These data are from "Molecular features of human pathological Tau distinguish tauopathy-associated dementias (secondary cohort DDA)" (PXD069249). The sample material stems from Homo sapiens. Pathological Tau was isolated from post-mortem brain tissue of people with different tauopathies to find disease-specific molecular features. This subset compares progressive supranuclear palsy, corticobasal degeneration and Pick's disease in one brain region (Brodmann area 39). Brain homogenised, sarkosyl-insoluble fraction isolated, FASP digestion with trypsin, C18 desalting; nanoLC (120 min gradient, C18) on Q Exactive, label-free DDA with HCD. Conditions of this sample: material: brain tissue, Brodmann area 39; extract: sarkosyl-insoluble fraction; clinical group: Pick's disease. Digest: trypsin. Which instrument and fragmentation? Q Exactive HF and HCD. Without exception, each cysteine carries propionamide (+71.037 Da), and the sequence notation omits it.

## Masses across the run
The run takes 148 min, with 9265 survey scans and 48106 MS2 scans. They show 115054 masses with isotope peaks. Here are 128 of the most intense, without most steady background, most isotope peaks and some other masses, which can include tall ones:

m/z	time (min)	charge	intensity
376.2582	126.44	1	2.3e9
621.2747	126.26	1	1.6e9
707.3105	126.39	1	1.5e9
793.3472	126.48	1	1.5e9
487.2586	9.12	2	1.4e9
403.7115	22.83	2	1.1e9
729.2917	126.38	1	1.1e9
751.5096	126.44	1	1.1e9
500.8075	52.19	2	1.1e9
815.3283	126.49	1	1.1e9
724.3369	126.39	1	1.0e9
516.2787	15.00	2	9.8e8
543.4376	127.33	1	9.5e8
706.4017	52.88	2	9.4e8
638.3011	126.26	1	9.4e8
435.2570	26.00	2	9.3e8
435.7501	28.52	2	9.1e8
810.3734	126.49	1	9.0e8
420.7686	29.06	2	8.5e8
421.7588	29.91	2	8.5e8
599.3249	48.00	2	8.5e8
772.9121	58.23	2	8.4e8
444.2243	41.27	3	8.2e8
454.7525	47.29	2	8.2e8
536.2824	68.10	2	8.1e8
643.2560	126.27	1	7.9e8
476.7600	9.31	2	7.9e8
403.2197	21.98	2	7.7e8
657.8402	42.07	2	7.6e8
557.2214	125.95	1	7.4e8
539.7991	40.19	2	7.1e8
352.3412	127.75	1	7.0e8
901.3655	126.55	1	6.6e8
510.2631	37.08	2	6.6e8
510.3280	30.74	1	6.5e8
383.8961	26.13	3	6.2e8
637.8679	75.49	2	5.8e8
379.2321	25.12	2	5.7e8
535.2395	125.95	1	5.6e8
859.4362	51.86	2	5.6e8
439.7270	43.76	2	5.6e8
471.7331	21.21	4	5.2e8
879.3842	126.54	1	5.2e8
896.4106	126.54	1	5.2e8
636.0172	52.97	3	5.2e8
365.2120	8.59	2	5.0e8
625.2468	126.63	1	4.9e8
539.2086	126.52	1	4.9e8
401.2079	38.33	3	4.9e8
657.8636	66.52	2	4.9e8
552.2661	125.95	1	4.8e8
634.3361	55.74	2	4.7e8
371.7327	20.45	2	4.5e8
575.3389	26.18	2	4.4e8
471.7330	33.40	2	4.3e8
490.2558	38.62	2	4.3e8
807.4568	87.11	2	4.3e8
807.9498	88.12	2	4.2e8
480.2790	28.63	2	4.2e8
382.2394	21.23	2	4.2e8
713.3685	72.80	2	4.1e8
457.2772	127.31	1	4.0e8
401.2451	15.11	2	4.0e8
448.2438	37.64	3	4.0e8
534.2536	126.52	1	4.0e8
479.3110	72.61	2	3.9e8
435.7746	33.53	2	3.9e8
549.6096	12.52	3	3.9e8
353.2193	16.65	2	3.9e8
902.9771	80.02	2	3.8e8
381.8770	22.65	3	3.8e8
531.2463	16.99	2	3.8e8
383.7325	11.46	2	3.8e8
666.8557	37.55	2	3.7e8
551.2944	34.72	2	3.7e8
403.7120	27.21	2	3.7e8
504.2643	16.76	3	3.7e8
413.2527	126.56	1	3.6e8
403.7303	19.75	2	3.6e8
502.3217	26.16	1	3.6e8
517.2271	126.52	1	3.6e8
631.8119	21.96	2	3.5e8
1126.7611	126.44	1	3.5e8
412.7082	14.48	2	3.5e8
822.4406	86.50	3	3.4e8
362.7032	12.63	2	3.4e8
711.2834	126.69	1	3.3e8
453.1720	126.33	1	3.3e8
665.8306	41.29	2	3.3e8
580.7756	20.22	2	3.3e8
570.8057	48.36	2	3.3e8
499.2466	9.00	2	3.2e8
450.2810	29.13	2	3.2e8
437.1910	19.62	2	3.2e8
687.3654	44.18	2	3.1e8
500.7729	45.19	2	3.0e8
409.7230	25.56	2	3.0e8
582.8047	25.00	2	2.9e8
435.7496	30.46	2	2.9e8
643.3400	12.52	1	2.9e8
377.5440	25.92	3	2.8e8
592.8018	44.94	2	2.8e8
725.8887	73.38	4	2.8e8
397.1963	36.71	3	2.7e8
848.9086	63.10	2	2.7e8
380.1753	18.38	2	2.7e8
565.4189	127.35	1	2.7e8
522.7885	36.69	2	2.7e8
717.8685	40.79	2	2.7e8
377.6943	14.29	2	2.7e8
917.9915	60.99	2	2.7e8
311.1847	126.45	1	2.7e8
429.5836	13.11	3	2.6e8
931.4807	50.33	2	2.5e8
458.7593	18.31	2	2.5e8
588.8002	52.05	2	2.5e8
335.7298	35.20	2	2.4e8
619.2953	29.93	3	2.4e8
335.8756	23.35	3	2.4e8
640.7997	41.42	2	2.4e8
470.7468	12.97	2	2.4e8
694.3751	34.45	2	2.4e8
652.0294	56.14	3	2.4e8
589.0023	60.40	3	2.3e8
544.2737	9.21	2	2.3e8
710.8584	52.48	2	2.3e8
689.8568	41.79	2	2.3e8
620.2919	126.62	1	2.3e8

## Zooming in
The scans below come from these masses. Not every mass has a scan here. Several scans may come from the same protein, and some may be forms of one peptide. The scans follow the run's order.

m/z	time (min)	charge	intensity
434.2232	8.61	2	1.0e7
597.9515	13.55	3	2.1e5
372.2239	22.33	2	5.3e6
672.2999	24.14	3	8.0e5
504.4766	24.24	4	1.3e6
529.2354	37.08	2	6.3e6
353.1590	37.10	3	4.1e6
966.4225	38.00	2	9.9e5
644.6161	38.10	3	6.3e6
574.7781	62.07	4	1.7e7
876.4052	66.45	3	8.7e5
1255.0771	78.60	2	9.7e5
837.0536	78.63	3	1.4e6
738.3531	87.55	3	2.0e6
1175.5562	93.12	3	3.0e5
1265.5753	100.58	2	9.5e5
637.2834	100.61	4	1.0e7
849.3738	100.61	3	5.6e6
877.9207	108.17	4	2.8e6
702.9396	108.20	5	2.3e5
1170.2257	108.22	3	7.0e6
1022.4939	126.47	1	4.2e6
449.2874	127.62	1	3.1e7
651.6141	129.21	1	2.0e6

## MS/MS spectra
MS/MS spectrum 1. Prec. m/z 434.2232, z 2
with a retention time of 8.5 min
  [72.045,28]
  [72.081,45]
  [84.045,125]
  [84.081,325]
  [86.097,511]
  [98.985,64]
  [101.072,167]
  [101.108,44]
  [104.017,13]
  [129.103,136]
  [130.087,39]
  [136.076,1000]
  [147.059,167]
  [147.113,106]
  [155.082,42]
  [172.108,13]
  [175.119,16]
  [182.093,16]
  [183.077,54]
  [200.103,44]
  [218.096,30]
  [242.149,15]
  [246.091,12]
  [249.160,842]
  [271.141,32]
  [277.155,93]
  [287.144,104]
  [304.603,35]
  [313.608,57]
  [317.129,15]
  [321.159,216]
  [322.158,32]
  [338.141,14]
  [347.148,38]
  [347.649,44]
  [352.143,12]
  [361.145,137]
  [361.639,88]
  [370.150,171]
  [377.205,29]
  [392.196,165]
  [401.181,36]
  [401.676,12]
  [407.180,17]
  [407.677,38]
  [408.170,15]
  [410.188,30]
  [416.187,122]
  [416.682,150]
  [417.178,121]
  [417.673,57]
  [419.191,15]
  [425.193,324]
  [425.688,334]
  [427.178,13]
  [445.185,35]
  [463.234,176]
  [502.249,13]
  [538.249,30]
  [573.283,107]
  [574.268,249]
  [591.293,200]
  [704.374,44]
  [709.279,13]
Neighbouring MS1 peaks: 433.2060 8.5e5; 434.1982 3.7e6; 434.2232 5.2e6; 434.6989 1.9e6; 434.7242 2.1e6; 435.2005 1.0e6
Suggested sequence: YIQAACK
Certainty: confident, 99%
Fragment annotation: 84.045 -> immonium Q-NH3; 84.081 -> immonium K-NH3; 86.097 -> immonium L/I; 101.072 -> immonium Q; 101.108 -> immonium K; 129.103 -> y1-H2O; 130.087 -> y1-NH3; 136.076 -> immonium Y; 147.113 -> y1; 172.108 -> int QA-CO; 200.103 -> int QA; 218.096 -> int AC-CO; 242.149 -> int IQ; 246.091 -> int AC; 249.160 -> a2; 271.141 -> int QAA; 277.155 -> b2; 317.129 -> int AAC; 321.159 -> y2; 392.196 -> y3; 445.185 -> int QAAC; 463.234 -> y4; 574.268 -> y5-NH3; 591.293 -> y5; 704.374 -> y6

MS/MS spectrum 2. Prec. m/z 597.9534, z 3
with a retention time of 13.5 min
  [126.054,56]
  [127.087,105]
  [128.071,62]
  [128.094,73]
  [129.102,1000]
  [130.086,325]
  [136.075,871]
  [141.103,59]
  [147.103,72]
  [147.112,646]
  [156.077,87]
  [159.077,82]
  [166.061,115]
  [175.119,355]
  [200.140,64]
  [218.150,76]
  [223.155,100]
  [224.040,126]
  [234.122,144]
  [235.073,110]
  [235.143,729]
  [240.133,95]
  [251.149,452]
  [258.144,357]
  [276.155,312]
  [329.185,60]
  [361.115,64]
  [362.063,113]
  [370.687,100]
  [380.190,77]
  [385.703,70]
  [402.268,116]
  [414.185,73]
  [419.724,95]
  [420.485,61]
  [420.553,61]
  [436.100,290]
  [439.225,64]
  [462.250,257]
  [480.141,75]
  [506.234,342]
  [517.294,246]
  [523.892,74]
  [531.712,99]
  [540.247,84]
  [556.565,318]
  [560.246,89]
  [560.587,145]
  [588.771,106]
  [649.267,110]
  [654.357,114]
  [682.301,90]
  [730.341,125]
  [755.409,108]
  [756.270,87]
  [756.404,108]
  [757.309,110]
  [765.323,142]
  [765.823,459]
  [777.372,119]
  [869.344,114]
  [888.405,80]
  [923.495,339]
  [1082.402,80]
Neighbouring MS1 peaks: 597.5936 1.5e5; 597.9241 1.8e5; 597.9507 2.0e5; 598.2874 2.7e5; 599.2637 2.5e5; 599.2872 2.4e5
Suggested sequence: IHEGCEEPATHN[Deamidated]ALAK
Certainty: fairly confident, 90%
Fragment annotation: 129.102 -> y1-H2O; 130.086 -> y1-NH3; 147.112 -> y1; 200.140 -> y2-H2O; 218.150 -> y2; 223.155 -> a2; 251.149 -> b2; 361.115 -> int EGC; 380.190 -> b3; 402.268 -> y4; 462.250 -> y9^2; 517.294 -> y5; 654.357 -> y6; 755.409 -> y7; 869.344 -> b7; 923.495 -> y9

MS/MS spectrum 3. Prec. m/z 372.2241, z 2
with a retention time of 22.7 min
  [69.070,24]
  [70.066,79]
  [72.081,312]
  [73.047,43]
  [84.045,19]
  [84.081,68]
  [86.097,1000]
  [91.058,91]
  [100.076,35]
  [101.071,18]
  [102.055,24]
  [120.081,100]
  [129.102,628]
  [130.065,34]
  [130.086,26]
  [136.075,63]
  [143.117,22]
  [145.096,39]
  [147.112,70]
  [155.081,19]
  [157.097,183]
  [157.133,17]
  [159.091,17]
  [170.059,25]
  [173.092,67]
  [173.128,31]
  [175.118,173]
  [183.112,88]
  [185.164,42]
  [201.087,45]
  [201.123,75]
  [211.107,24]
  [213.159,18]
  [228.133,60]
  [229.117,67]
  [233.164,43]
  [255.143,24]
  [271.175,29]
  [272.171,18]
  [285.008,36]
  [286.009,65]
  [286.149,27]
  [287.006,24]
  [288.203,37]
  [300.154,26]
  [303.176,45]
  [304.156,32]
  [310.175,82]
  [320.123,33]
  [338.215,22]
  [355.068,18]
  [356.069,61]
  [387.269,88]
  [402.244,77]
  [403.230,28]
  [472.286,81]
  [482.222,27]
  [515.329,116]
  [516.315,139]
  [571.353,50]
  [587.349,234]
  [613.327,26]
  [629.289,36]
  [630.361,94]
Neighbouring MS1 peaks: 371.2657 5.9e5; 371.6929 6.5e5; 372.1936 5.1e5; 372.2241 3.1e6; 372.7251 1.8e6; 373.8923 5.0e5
Suggested sequence: LNINAAK
Certainty: tentative, 60%
Fragment annotation: 84.081 -> immonium K-NH3; 86.097 -> immonium L/I; 129.102 -> y1-H2O; 130.086 -> y1-NH3; 147.112 -> y1; 201.123 -> y2-NH3; 211.107 -> b2-NH3; 228.133 -> b2; 271.175 -> y3-H2O; 403.230 -> y4; 516.315 -> y5; 613.327 -> y6-NH3; 630.361 -> y6

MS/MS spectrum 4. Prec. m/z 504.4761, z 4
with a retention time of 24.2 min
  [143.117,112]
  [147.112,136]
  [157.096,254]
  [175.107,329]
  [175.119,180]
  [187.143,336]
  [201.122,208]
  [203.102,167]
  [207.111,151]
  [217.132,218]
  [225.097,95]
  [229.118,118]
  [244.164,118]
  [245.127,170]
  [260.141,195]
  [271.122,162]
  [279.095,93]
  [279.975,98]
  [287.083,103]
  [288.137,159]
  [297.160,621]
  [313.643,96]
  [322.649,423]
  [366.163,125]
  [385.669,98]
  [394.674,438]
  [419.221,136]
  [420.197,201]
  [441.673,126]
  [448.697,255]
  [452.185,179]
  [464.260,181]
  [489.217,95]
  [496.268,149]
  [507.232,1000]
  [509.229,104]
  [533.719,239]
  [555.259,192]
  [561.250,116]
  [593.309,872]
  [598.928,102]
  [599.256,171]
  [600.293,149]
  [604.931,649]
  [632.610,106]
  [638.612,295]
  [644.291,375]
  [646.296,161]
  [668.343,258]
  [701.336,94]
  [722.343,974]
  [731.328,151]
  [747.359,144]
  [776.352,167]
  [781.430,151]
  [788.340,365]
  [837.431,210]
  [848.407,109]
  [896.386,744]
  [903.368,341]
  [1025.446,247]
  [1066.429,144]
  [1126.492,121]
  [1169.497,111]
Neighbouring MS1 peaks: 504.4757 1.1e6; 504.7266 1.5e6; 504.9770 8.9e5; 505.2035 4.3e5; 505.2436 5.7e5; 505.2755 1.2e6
Suggested sequence: TTMRPQSFYDGSHSCAR
Certainty: confident, 99%
Fragment annotation: 175.107 -> a2; 175.119 -> y1; 203.102 -> b2; 313.643 -> y5-H2O^2; 322.649 -> y5^2; 366.163 -> y6^2; 385.669 -> y7-H2O^2; 394.674 -> y7^2; 420.197 -> y3; 452.185 -> y8^2; 489.217 -> y4-H2O; 507.232 -> y4; 533.719 -> y9^2; 561.250 -> y14^3; 604.931 -> y15^3; 638.612 -> y16^3; 644.291 -> y5; 731.328 -> y6; 788.340 -> y7; 903.368 -> y8; 1066.429 -> y9

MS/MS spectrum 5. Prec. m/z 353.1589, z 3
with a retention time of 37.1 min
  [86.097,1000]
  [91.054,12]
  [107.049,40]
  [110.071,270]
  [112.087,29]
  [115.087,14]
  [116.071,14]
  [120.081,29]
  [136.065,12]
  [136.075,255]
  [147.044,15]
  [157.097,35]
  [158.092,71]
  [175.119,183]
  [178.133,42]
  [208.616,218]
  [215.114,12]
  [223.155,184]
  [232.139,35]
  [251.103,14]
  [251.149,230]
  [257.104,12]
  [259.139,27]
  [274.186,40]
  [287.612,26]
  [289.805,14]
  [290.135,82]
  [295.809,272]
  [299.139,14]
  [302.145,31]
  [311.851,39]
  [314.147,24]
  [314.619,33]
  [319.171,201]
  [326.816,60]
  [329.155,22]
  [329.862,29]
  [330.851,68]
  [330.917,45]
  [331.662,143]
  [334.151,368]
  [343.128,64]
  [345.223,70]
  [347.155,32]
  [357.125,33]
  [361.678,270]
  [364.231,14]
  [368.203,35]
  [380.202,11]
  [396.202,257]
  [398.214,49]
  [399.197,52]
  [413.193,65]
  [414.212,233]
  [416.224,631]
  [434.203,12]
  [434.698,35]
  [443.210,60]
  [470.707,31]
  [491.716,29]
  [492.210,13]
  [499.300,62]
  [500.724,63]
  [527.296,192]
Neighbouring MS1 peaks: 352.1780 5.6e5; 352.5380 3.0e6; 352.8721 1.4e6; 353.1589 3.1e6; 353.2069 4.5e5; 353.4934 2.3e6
Suggested sequence: GDYPLEAVR, carrying a calcium ion in place of two protons (+37.947 Da) at an undetermined site
Certainty: fairly confident, 90%
Fragment annotation: 86.097 -> immonium L/I; 112.087 -> immonium R-NH3; 136.075 -> immonium Y; 158.092 -> y1-NH3; 175.119 -> y1; 274.186 -> y2; 295.809 -> y7^3; 334.151 -> y8^3; 345.223 -> y3; 347.155 -> prec-H2O^3; 361.678 -> y6^2; 434.203 -> y7-H2O^2; 434.698 -> y7-NH3^2; 443.210 -> y7^2; 491.716 -> y8-H2O^2; 492.210 -> y8-NH3^2; 500.724 -> y8^2

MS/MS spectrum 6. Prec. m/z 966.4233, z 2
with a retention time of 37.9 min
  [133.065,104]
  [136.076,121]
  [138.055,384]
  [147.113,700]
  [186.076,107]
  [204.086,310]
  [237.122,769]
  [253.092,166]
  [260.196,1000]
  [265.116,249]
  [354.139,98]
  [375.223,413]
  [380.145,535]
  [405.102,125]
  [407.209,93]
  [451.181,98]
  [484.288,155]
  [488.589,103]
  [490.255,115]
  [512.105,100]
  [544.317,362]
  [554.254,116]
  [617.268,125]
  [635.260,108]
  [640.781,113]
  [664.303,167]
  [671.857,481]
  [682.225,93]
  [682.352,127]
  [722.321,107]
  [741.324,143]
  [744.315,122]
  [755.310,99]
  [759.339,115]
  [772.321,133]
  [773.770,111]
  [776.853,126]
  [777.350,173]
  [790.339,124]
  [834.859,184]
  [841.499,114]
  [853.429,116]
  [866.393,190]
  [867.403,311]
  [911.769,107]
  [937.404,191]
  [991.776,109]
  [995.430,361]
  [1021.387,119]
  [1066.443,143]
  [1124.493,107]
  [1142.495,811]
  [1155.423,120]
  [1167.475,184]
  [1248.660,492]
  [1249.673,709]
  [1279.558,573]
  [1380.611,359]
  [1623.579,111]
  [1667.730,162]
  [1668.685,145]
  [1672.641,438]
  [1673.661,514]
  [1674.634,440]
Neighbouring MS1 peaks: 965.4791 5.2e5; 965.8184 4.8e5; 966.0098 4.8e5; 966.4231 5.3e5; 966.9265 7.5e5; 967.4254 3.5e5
Suggested sequence: TYDATTHFETTCDDIK
Certainty: confident, 99%
Fragment annotation: 136.076 -> immonium Y; 147.113 -> y1; 237.122 -> a2; 260.196 -> y2; 265.116 -> b2; 375.223 -> y3; 380.145 -> b3; 451.181 -> b4; 490.255 -> y4; 635.260 -> b6-H2O; 664.303 -> y5; 741.324 -> y12^2; 772.321 -> b7-H2O; 776.853 -> y13^2; 777.350 -> y13^2 iso1; 790.339 -> b7; 866.393 -> y7; 937.404 -> b8; 995.430 -> y8; 1066.443 -> b9; 1124.493 -> y9-H2O; 1142.495 -> y9; 1167.475 -> b10; 1279.558 -> y10; 1380.611 -> y11; 1667.730 -> y14; 1672.641 -> b14

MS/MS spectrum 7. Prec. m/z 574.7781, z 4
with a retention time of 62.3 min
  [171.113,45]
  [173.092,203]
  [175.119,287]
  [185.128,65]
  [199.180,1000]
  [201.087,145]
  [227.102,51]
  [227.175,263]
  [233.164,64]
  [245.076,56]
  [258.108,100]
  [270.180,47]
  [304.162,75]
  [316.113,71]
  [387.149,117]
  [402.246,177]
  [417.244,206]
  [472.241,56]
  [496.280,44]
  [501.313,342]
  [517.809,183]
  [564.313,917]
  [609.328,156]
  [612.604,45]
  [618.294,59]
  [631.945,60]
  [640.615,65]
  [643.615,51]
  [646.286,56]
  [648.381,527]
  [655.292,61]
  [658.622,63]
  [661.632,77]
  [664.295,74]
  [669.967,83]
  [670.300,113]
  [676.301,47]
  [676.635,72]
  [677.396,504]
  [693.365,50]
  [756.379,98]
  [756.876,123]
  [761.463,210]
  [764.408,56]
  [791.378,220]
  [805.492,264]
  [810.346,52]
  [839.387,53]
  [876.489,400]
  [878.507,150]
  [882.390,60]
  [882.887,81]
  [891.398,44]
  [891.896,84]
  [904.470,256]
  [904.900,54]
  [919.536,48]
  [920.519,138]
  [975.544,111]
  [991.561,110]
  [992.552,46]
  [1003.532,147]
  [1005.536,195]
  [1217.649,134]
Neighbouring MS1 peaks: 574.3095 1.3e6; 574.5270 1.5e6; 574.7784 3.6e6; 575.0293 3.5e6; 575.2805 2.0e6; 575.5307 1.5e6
Suggested sequence: unassigned
A peptide near this m/z would explain some peaks: AAEDLFVNIR, charge 2, m/z 574.31; its peaks: 175.119 -> y1; 387.149 -> b4; 402.246 -> y3; 501.313 -> y4; 648.381 -> y5; 761.463 -> y6; 876.489 -> y7; 1005.536 -> y8

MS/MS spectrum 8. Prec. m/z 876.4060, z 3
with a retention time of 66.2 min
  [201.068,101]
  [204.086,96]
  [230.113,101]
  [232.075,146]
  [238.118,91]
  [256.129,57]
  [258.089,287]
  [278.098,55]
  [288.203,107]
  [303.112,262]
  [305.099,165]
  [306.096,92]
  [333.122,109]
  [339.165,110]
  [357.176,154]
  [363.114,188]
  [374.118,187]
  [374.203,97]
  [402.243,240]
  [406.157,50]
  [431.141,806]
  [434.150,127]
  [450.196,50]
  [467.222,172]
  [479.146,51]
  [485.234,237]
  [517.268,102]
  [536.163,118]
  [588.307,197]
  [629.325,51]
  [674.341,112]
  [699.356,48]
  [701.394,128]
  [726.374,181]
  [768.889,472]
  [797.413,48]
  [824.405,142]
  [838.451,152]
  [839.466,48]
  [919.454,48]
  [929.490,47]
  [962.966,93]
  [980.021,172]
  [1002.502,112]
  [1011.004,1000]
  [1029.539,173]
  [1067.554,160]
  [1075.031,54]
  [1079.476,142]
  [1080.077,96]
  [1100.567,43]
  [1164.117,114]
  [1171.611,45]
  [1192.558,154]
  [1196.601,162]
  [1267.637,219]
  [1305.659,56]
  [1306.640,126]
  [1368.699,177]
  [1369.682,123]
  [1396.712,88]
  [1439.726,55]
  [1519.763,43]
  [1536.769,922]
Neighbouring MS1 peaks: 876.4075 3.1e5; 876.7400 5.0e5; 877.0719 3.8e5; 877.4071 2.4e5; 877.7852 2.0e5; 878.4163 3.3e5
Suggested sequence: [Acetyl]-MMCGAPSATQPATAETQHIADQVR
Certainty: confident, 99%
Fragment annotation: 230.113 -> int TQ; 232.075 -> int CG; 238.118 -> int APS-H2O; 256.129 -> int APS; 303.112 -> int CGA; 305.099 -> b2; 357.176 -> int PSAT; 363.114 -> int MCG; 402.243 -> y3; 434.150 -> int MCGA; 479.146 -> b3; 485.234 -> int PSATQ; 517.268 -> y4; 536.163 -> b4; 588.307 -> y5; 701.394 -> y6; 768.889 -> y14^2; 824.405 -> y15-NH3^2; 838.451 -> y7; 1002.502 -> y19-NH3^2; 1011.004 -> y19^2; 1067.554 -> y9; 1075.031 -> y21^2; 1196.601 -> y10; 1267.637 -> y11; 1368.699 -> y12; 1439.726 -> y13; 1519.763 -> y14-NH3; 1536.769 -> y14

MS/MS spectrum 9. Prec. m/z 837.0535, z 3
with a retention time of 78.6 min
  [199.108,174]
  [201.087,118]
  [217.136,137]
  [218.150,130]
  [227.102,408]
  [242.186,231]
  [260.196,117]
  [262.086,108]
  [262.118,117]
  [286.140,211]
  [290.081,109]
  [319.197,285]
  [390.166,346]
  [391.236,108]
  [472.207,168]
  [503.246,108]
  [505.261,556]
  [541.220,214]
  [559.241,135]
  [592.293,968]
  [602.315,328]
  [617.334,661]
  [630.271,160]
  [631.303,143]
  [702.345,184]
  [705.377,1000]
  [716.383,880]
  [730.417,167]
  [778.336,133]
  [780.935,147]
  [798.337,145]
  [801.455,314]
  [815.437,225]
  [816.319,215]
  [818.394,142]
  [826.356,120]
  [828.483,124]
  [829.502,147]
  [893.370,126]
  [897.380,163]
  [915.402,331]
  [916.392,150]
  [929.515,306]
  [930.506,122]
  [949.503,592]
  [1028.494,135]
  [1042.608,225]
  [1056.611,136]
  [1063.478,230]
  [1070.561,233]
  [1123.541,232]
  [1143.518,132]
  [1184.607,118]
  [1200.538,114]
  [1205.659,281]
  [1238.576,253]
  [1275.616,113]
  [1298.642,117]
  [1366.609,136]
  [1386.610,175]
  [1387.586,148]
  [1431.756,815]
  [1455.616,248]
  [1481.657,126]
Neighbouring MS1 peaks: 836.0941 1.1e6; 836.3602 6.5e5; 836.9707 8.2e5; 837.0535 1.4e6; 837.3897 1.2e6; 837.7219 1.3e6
Suggested sequence: AEGSDVAN[Deamidated]AVLDGADCIMLSGETAK
Certainty: fairly confident, 95%
Fragment annotation: 201.087 -> b2; 218.150 -> y2; 286.140 -> int DVA; 319.197 -> y3; 505.261 -> y5; 541.220 -> b6-H2O; 559.241 -> b6; 592.293 -> y6; 630.271 -> b7; 705.377 -> y7; 915.402 -> b10; 949.503 -> y9; 1028.494 -> b11; 1123.541 -> y10; 1143.518 -> b12; 1200.538 -> b13; 1238.576 -> y11; 1386.610 -> b15; 1481.657 -> y14

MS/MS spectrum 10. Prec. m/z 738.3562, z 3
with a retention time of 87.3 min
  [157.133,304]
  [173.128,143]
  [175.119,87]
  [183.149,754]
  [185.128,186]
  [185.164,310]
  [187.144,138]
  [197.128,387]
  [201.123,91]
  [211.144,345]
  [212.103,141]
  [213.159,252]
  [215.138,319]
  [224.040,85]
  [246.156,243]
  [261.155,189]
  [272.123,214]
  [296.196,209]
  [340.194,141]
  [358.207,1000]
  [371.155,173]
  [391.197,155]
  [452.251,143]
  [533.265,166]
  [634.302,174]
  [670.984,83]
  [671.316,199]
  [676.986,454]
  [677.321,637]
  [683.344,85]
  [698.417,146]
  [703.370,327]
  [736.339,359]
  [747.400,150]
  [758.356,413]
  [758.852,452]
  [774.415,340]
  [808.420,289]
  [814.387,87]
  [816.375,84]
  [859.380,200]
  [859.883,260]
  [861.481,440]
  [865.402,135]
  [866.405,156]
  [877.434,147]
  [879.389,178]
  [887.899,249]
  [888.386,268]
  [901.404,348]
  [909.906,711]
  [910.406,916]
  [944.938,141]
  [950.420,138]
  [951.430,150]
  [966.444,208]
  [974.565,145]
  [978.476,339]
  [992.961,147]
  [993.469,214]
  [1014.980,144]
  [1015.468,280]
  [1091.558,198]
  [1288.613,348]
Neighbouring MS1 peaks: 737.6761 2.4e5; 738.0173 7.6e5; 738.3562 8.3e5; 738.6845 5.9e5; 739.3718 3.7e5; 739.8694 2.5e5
Suggested sequence: LAPITSDPTEATAVGAVEASFK, carrying a calcium ion in place of two protons (+37.947 Da) at an undetermined site
Certainty: tentative, 40%
Fragment annotation: 157.133 -> a2; 185.128 -> b2; 452.251 -> y4; 676.986 -> y20^3; 677.321 -> y20^3 iso1; 758.356 -> y15^2; 758.852 -> y15^2 iso1; 808.420 -> y8; 859.380 -> y17^2; 859.883 -> y17^2 iso1; 901.404 -> y18-NH3^2; 909.906 -> y18^2; 910.406 -> y18^2 iso1; 966.444 -> y19^2; 1014.980 -> y20^2

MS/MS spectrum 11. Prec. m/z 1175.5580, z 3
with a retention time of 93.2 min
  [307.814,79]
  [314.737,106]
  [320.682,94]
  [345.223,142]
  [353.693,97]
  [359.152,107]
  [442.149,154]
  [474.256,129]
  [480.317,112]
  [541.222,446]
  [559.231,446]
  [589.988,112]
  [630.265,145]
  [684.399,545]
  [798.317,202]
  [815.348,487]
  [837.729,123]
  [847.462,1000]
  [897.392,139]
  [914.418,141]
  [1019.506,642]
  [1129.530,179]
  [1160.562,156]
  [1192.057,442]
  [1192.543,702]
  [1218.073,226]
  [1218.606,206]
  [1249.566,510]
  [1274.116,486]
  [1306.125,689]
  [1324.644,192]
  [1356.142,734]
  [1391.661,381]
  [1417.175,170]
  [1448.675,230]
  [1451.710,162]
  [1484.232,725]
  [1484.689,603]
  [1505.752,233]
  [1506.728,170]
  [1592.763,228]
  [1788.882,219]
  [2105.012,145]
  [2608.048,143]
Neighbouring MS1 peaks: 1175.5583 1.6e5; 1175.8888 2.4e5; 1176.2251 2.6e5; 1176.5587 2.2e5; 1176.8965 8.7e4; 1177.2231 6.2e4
Suggested sequence: AEGSDVANAVLDGADCIM[Oxidation]LSGETAKGDYPLEAVR
Certainty: fairly confident, 90%
Fragment annotation: 345.223 -> y3; 359.152 -> int GSDV; 442.149 -> b5-H2O; 474.256 -> y4; 541.222 -> b6-H2O; 559.231 -> b6; 630.265 -> b7; 684.399 -> y6; 798.317 -> b9-NH3; 815.348 -> b9; 847.462 -> y7; 897.392 -> b10-NH3; 914.418 -> b10; 1019.506 -> y9; 1192.057 -> y22^2; 1249.566 -> y23^2; 1274.116 -> y24-CH4SO^2; 1306.125 -> y24^2; 1505.752 -> y14; 1592.763 -> y15

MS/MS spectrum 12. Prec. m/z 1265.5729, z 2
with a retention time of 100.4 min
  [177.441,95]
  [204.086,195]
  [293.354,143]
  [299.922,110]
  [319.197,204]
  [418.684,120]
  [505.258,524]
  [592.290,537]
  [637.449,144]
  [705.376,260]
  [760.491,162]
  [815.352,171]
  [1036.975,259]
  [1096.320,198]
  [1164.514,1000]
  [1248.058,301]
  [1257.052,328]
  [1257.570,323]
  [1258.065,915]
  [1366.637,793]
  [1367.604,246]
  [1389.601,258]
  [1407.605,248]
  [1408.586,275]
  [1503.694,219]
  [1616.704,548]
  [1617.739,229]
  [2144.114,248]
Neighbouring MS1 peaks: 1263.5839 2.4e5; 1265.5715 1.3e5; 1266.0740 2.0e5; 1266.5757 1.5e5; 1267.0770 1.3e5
Suggested sequence: AEGSDVANAVLDGADCIMLSGETAK with a sodium ion in place of a proton (+21.982 Da) (unlocalised)
Certainty: tentative, 40%
Fragment annotation: 319.197 -> y3; 505.258 -> y5; 592.290 -> y6; 705.376 -> y7; 815.352 -> b9; 1164.514 -> b12; 1257.052 -> prec-NH3^2; 1366.637 -> y13; 1389.601 -> b15-H2O; 1407.605 -> b15; 1616.704 -> y15

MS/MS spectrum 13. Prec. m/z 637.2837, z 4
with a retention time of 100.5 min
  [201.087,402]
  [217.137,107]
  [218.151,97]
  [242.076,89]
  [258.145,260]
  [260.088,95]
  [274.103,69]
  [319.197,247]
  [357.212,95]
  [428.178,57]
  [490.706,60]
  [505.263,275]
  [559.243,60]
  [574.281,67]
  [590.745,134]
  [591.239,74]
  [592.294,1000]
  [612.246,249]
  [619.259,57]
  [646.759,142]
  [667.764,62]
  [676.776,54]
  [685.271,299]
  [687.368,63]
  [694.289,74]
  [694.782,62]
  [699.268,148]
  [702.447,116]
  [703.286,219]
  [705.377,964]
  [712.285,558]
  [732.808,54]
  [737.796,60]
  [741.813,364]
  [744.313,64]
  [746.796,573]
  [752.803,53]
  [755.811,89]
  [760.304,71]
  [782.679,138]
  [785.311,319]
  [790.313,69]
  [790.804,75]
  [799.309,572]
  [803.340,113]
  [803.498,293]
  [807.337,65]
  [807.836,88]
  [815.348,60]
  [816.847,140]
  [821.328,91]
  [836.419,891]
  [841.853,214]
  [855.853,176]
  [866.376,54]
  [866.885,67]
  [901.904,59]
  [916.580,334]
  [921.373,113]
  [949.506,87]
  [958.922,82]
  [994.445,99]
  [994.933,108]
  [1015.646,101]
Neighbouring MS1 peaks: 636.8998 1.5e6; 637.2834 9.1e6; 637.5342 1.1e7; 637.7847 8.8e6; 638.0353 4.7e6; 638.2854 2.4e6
Compared with scan 9, the neutral mass is about 36.97 Da heavier. Recurring here: scan 9's b2, b6, y2, y3, y5, y6, y7 and y9.
Suggested sequence: AEGSDVANAVLDGADCIMLSGETAK plus a potassium ion in place of a proton (+37.956 Da), site not determined
Certainty: fairly confident, 90%
Fragment annotation: 201.087 -> b2; 218.151 -> y2; 242.076 -> int GSD-H2O; 258.145 -> int LSG; 260.088 -> int GSD; 274.103 -> int EGS; 319.197 -> y3; 505.263 -> y5; 559.243 -> b6; 574.281 -> y6-H2O; 592.294 -> y6; 687.368 -> y7-H2O; 705.377 -> y7; 744.313 -> b8; 760.304 -> y14^2; 807.836 -> y15-H2O^2; 815.348 -> b9; 816.847 -> y15^2; 836.419 -> y8; 866.376 -> y16^2; 866.885 -> y16^2 iso1; 901.904 -> y17^2; 949.506 -> y9; 958.922 -> y18^2; 994.445 -> y19^2

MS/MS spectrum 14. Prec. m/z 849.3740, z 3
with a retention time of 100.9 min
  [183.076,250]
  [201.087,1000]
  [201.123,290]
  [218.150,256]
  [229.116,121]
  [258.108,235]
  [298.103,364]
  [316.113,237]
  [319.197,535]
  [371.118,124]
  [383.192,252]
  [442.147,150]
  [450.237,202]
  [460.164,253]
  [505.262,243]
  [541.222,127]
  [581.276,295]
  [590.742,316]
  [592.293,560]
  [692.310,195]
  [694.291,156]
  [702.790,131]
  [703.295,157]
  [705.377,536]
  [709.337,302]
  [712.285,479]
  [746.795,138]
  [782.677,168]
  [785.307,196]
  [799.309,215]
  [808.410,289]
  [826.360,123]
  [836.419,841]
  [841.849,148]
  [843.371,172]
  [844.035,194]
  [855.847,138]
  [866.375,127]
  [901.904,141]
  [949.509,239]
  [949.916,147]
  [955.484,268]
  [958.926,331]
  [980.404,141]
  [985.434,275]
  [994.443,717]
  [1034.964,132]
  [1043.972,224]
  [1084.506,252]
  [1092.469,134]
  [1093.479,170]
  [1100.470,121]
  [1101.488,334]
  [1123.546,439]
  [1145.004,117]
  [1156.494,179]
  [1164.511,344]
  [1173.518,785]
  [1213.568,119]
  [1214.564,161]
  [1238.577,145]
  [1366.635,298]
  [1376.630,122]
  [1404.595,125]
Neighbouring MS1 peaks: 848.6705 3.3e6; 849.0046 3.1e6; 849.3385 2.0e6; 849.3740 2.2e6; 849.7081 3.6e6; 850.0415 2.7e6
Same neutral mass as scan 13, in a different charge state and at about the same time. A modification may sit on another residue here, which would move the fragments between the two sites. Recurring here: that scan's y6, y7, y8, y9, y16^2, y17^2, y18^2 and y19^2.
Suggested sequence: AEGSDVANAVLDGADCIMLSGETAK plus a calcium ion in place of two protons (+37.947 Da), site not determined
Certainty: fairly confident, 90%
Fragment annotation: 183.076 -> b2-H2O; 201.087 -> b2; 201.123 -> y2-NH3; 218.150 -> y2; 258.108 -> b3; 319.197 -> y3; 460.164 -> b5; 505.262 -> y5; 541.222 -> b6-H2O; 592.293 -> y6; 705.377 -> y7; 782.677 -> y23^3; 836.419 -> y8; 843.371 -> prec-H2O^3; 866.375 -> y16^2; 901.904 -> y17^2; 949.509 -> y9; 949.916 -> y18-H2O^2; 958.926 -> y18^2; 985.434 -> y19-H2O^2; 994.443 -> y19^2; 1034.964 -> y20-H2O^2; 1043.972 -> y20^2; 1101.488 -> y21^2; 1123.546 -> y10; 1145.004 -> y22^2; 1164.511 -> y23-H2O^2; 1173.518 -> y23^2; 1238.577 -> y11; 1366.635 -> y13

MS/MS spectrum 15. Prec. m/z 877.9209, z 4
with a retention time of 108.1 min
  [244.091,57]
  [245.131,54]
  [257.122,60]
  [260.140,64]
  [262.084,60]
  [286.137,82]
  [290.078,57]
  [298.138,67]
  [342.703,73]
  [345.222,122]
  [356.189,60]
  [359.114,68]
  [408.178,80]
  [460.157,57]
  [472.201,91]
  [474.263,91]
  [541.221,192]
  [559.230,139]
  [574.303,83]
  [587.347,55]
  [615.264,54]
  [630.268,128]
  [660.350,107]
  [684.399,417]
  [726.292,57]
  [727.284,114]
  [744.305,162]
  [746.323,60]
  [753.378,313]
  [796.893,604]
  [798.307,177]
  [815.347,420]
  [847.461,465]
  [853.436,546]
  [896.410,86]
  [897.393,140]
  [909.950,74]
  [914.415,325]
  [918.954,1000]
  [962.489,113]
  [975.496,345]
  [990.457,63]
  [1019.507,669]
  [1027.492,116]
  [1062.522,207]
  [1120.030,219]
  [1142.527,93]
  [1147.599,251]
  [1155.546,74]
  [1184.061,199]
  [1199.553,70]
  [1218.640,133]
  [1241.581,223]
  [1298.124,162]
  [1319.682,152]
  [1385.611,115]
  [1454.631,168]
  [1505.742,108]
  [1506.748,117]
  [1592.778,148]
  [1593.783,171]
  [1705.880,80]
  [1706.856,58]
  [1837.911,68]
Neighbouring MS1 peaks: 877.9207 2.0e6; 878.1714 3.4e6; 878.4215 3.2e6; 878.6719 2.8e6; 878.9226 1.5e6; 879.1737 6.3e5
Compared with scan 11, the neutral mass is about 16.00 Da lighter. The peaks in common include scan 11's b10, y3, y4, y6, y7, y9, y14 and y15. Shifted by that mass, divided by the ion's charge: that scan's y22^2 to 1184.061, y23^2 to 1241.581, y24^2 to 1298.124.
Suggested sequence: AEGSDVANAVLDGADCIMLSGETAKGDYPLEAVR
Certainty: confident, 99%
Fragment annotation: 244.091 -> int DGA; 245.131 -> int IM; 257.122 -> int ANA; 262.084 -> int DC-CO; 286.137 -> int DVA; 290.078 -> int DC; 342.703 -> y6^2; 345.222 -> y3; 356.189 -> int VANA; 474.263 -> y4; 541.221 -> b6-H2O; 559.230 -> b6; 574.303 -> y10^2; 587.347 -> y5; 630.268 -> b7; 660.350 -> y12^2; 684.399 -> y6; 726.292 -> b8-H2O; 727.284 -> b8-NH3; 744.305 -> b8; 753.378 -> y14^2; 796.893 -> y15^2; 815.347 -> b9; 847.461 -> y7; 853.436 -> y16^2; 896.410 -> b10-H2O; 897.393 -> b10-NH3; 909.950 -> y17-H2O^2; 914.415 -> b10; 918.954 -> y17^2; 962.489 -> y8; 975.496 -> y18^2; 1019.507 -> y9; 1027.492 -> b11; 1062.522 -> y19^2; 1120.030 -> y20^2; 1142.527 -> b12; 1147.599 -> y10; 1155.546 -> y21^2; 1184.061 -> y22^2; 1199.553 -> b13; 1218.640 -> y11; 1241.581 -> y23^2; 1298.124 -> y24^2; 1319.682 -> y12; 1385.611 -> b15; 1505.742 -> y14; 1506.748 -> y14 iso1; 1592.778 -> y15; 1593.783 -> y15 iso1

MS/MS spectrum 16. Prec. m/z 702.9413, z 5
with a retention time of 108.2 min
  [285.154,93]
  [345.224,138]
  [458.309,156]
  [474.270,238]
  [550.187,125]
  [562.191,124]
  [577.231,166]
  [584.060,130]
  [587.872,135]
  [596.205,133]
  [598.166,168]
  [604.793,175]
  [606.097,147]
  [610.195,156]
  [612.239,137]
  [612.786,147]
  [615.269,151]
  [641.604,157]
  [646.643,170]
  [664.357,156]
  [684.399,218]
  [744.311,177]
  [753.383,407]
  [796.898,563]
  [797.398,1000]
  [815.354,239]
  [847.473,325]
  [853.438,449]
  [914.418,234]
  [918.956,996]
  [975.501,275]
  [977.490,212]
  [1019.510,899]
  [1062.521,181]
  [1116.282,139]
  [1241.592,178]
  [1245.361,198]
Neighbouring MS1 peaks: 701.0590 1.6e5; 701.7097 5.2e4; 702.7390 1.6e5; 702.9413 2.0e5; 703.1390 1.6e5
Suggested sequence: AEGSDVANAVLDGADCIMLSGETAKGDYPLEAVR at M+2
Certainty: fairly confident, 90%
Fragment annotation: 285.154 -> int VAN; 345.224 -> y3; 474.270 -> y4; 684.399 -> y6; 744.311 -> b8; 753.383 -> y14^2; 796.898 -> y15^2; 797.398 -> y15^2 iso1; 815.354 -> b9; 847.473 -> y7; 853.438 -> y16^2; 914.418 -> b10; 918.956 -> y17^2; 975.501 -> y18^2; 1019.510 -> y9; 1062.521 -> y19^2; 1241.592 -> y23^2

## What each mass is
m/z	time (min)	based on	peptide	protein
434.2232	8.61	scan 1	YIQAACK	CLTC (or a close relative)
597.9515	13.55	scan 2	IHEGCEEPATHN[Deamidated]ALAK	CLTC
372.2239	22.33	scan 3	LNINAAK (uncertain)	-
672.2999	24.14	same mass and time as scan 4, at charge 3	TTMRPQSFYDGSHSCAR	MTAP
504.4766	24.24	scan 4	TTMRPQSFYDGSHSCAR	MTAP
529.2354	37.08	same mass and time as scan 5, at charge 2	GDYPLEAVR, carrying a calcium ion in place of two protons (+37.947 Da) at an undetermined site	PKM
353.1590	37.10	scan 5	GDYPLEAVR and a calcium ion in place of two protons (+37.947 Da), position not fixed by the fragments	PKM
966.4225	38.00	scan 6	TYDATTHFETTCDDIK	GDI2
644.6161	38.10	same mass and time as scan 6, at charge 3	TYDATTHFETTCDDIK	GDI2
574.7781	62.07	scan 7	unknown	-
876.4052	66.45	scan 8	[Acetyl]-MMCGAPSATQPATAETQHIADQVR	CSTB
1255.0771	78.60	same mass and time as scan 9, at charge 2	AEGSDVAN[Deamidated]AVLDGADCIMLSGETAK	PKM
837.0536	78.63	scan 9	AEGSDVAN[Deamidated]AVLDGADCIMLSGETAK	PKM
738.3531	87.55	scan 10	LAPITSDPTEATAVGAVEASFK with a calcium ion in place of two protons (+37.947 Da) (unlocalised) (only a guess)	PKM, if the peptide is right
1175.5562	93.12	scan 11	AEGSDVANAVLDGADCIM[Oxidation]LSGETAKGDYPLEAVR	PKM
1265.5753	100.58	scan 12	AEGSDVANAVLDGADCIMLSGETAK plus a sodium ion in place of a proton (+21.982 Da), site not determined (only a guess)	PKM, if the peptide is right
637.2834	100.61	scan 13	AEGSDVANAVLDGADCIMLSGETAK and a potassium ion in place of a proton (+37.956 Da), position not fixed by the fragments	PKM
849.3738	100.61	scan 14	AEGSDVANAVLDGADCIMLSGETAK with a calcium ion in place of two protons (+37.947 Da) (unlocalised)	PKM
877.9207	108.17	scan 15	AEGSDVANAVLDGADCIMLSGETAKGDYPLEAVR	PKM
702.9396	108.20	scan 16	AEGSDVANAVLDGADCIMLSGETAKGDYPLEAVR at M+2	PKM
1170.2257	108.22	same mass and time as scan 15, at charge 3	AEGSDVANAVLDGADCIMLSGETAKGDYPLEAVR	PKM
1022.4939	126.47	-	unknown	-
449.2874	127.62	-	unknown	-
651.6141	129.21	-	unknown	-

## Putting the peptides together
- Scans 1 and 2: 2 peptides of Clathrin heavy chain 1 (CLTC, Q00610). These scans cover residues 731-737 and 866-881 of its 1675 residues. 1 of the peptides could also come from a close relative.
- Scans 5, 9, 11, 13, 14, 15 and 16: 3 peptides of Pyruvate kinase PKM (PKM, P14618). These scans cover residues 343-376 of its 531 residues. Scans 10 and 12 may belong here too.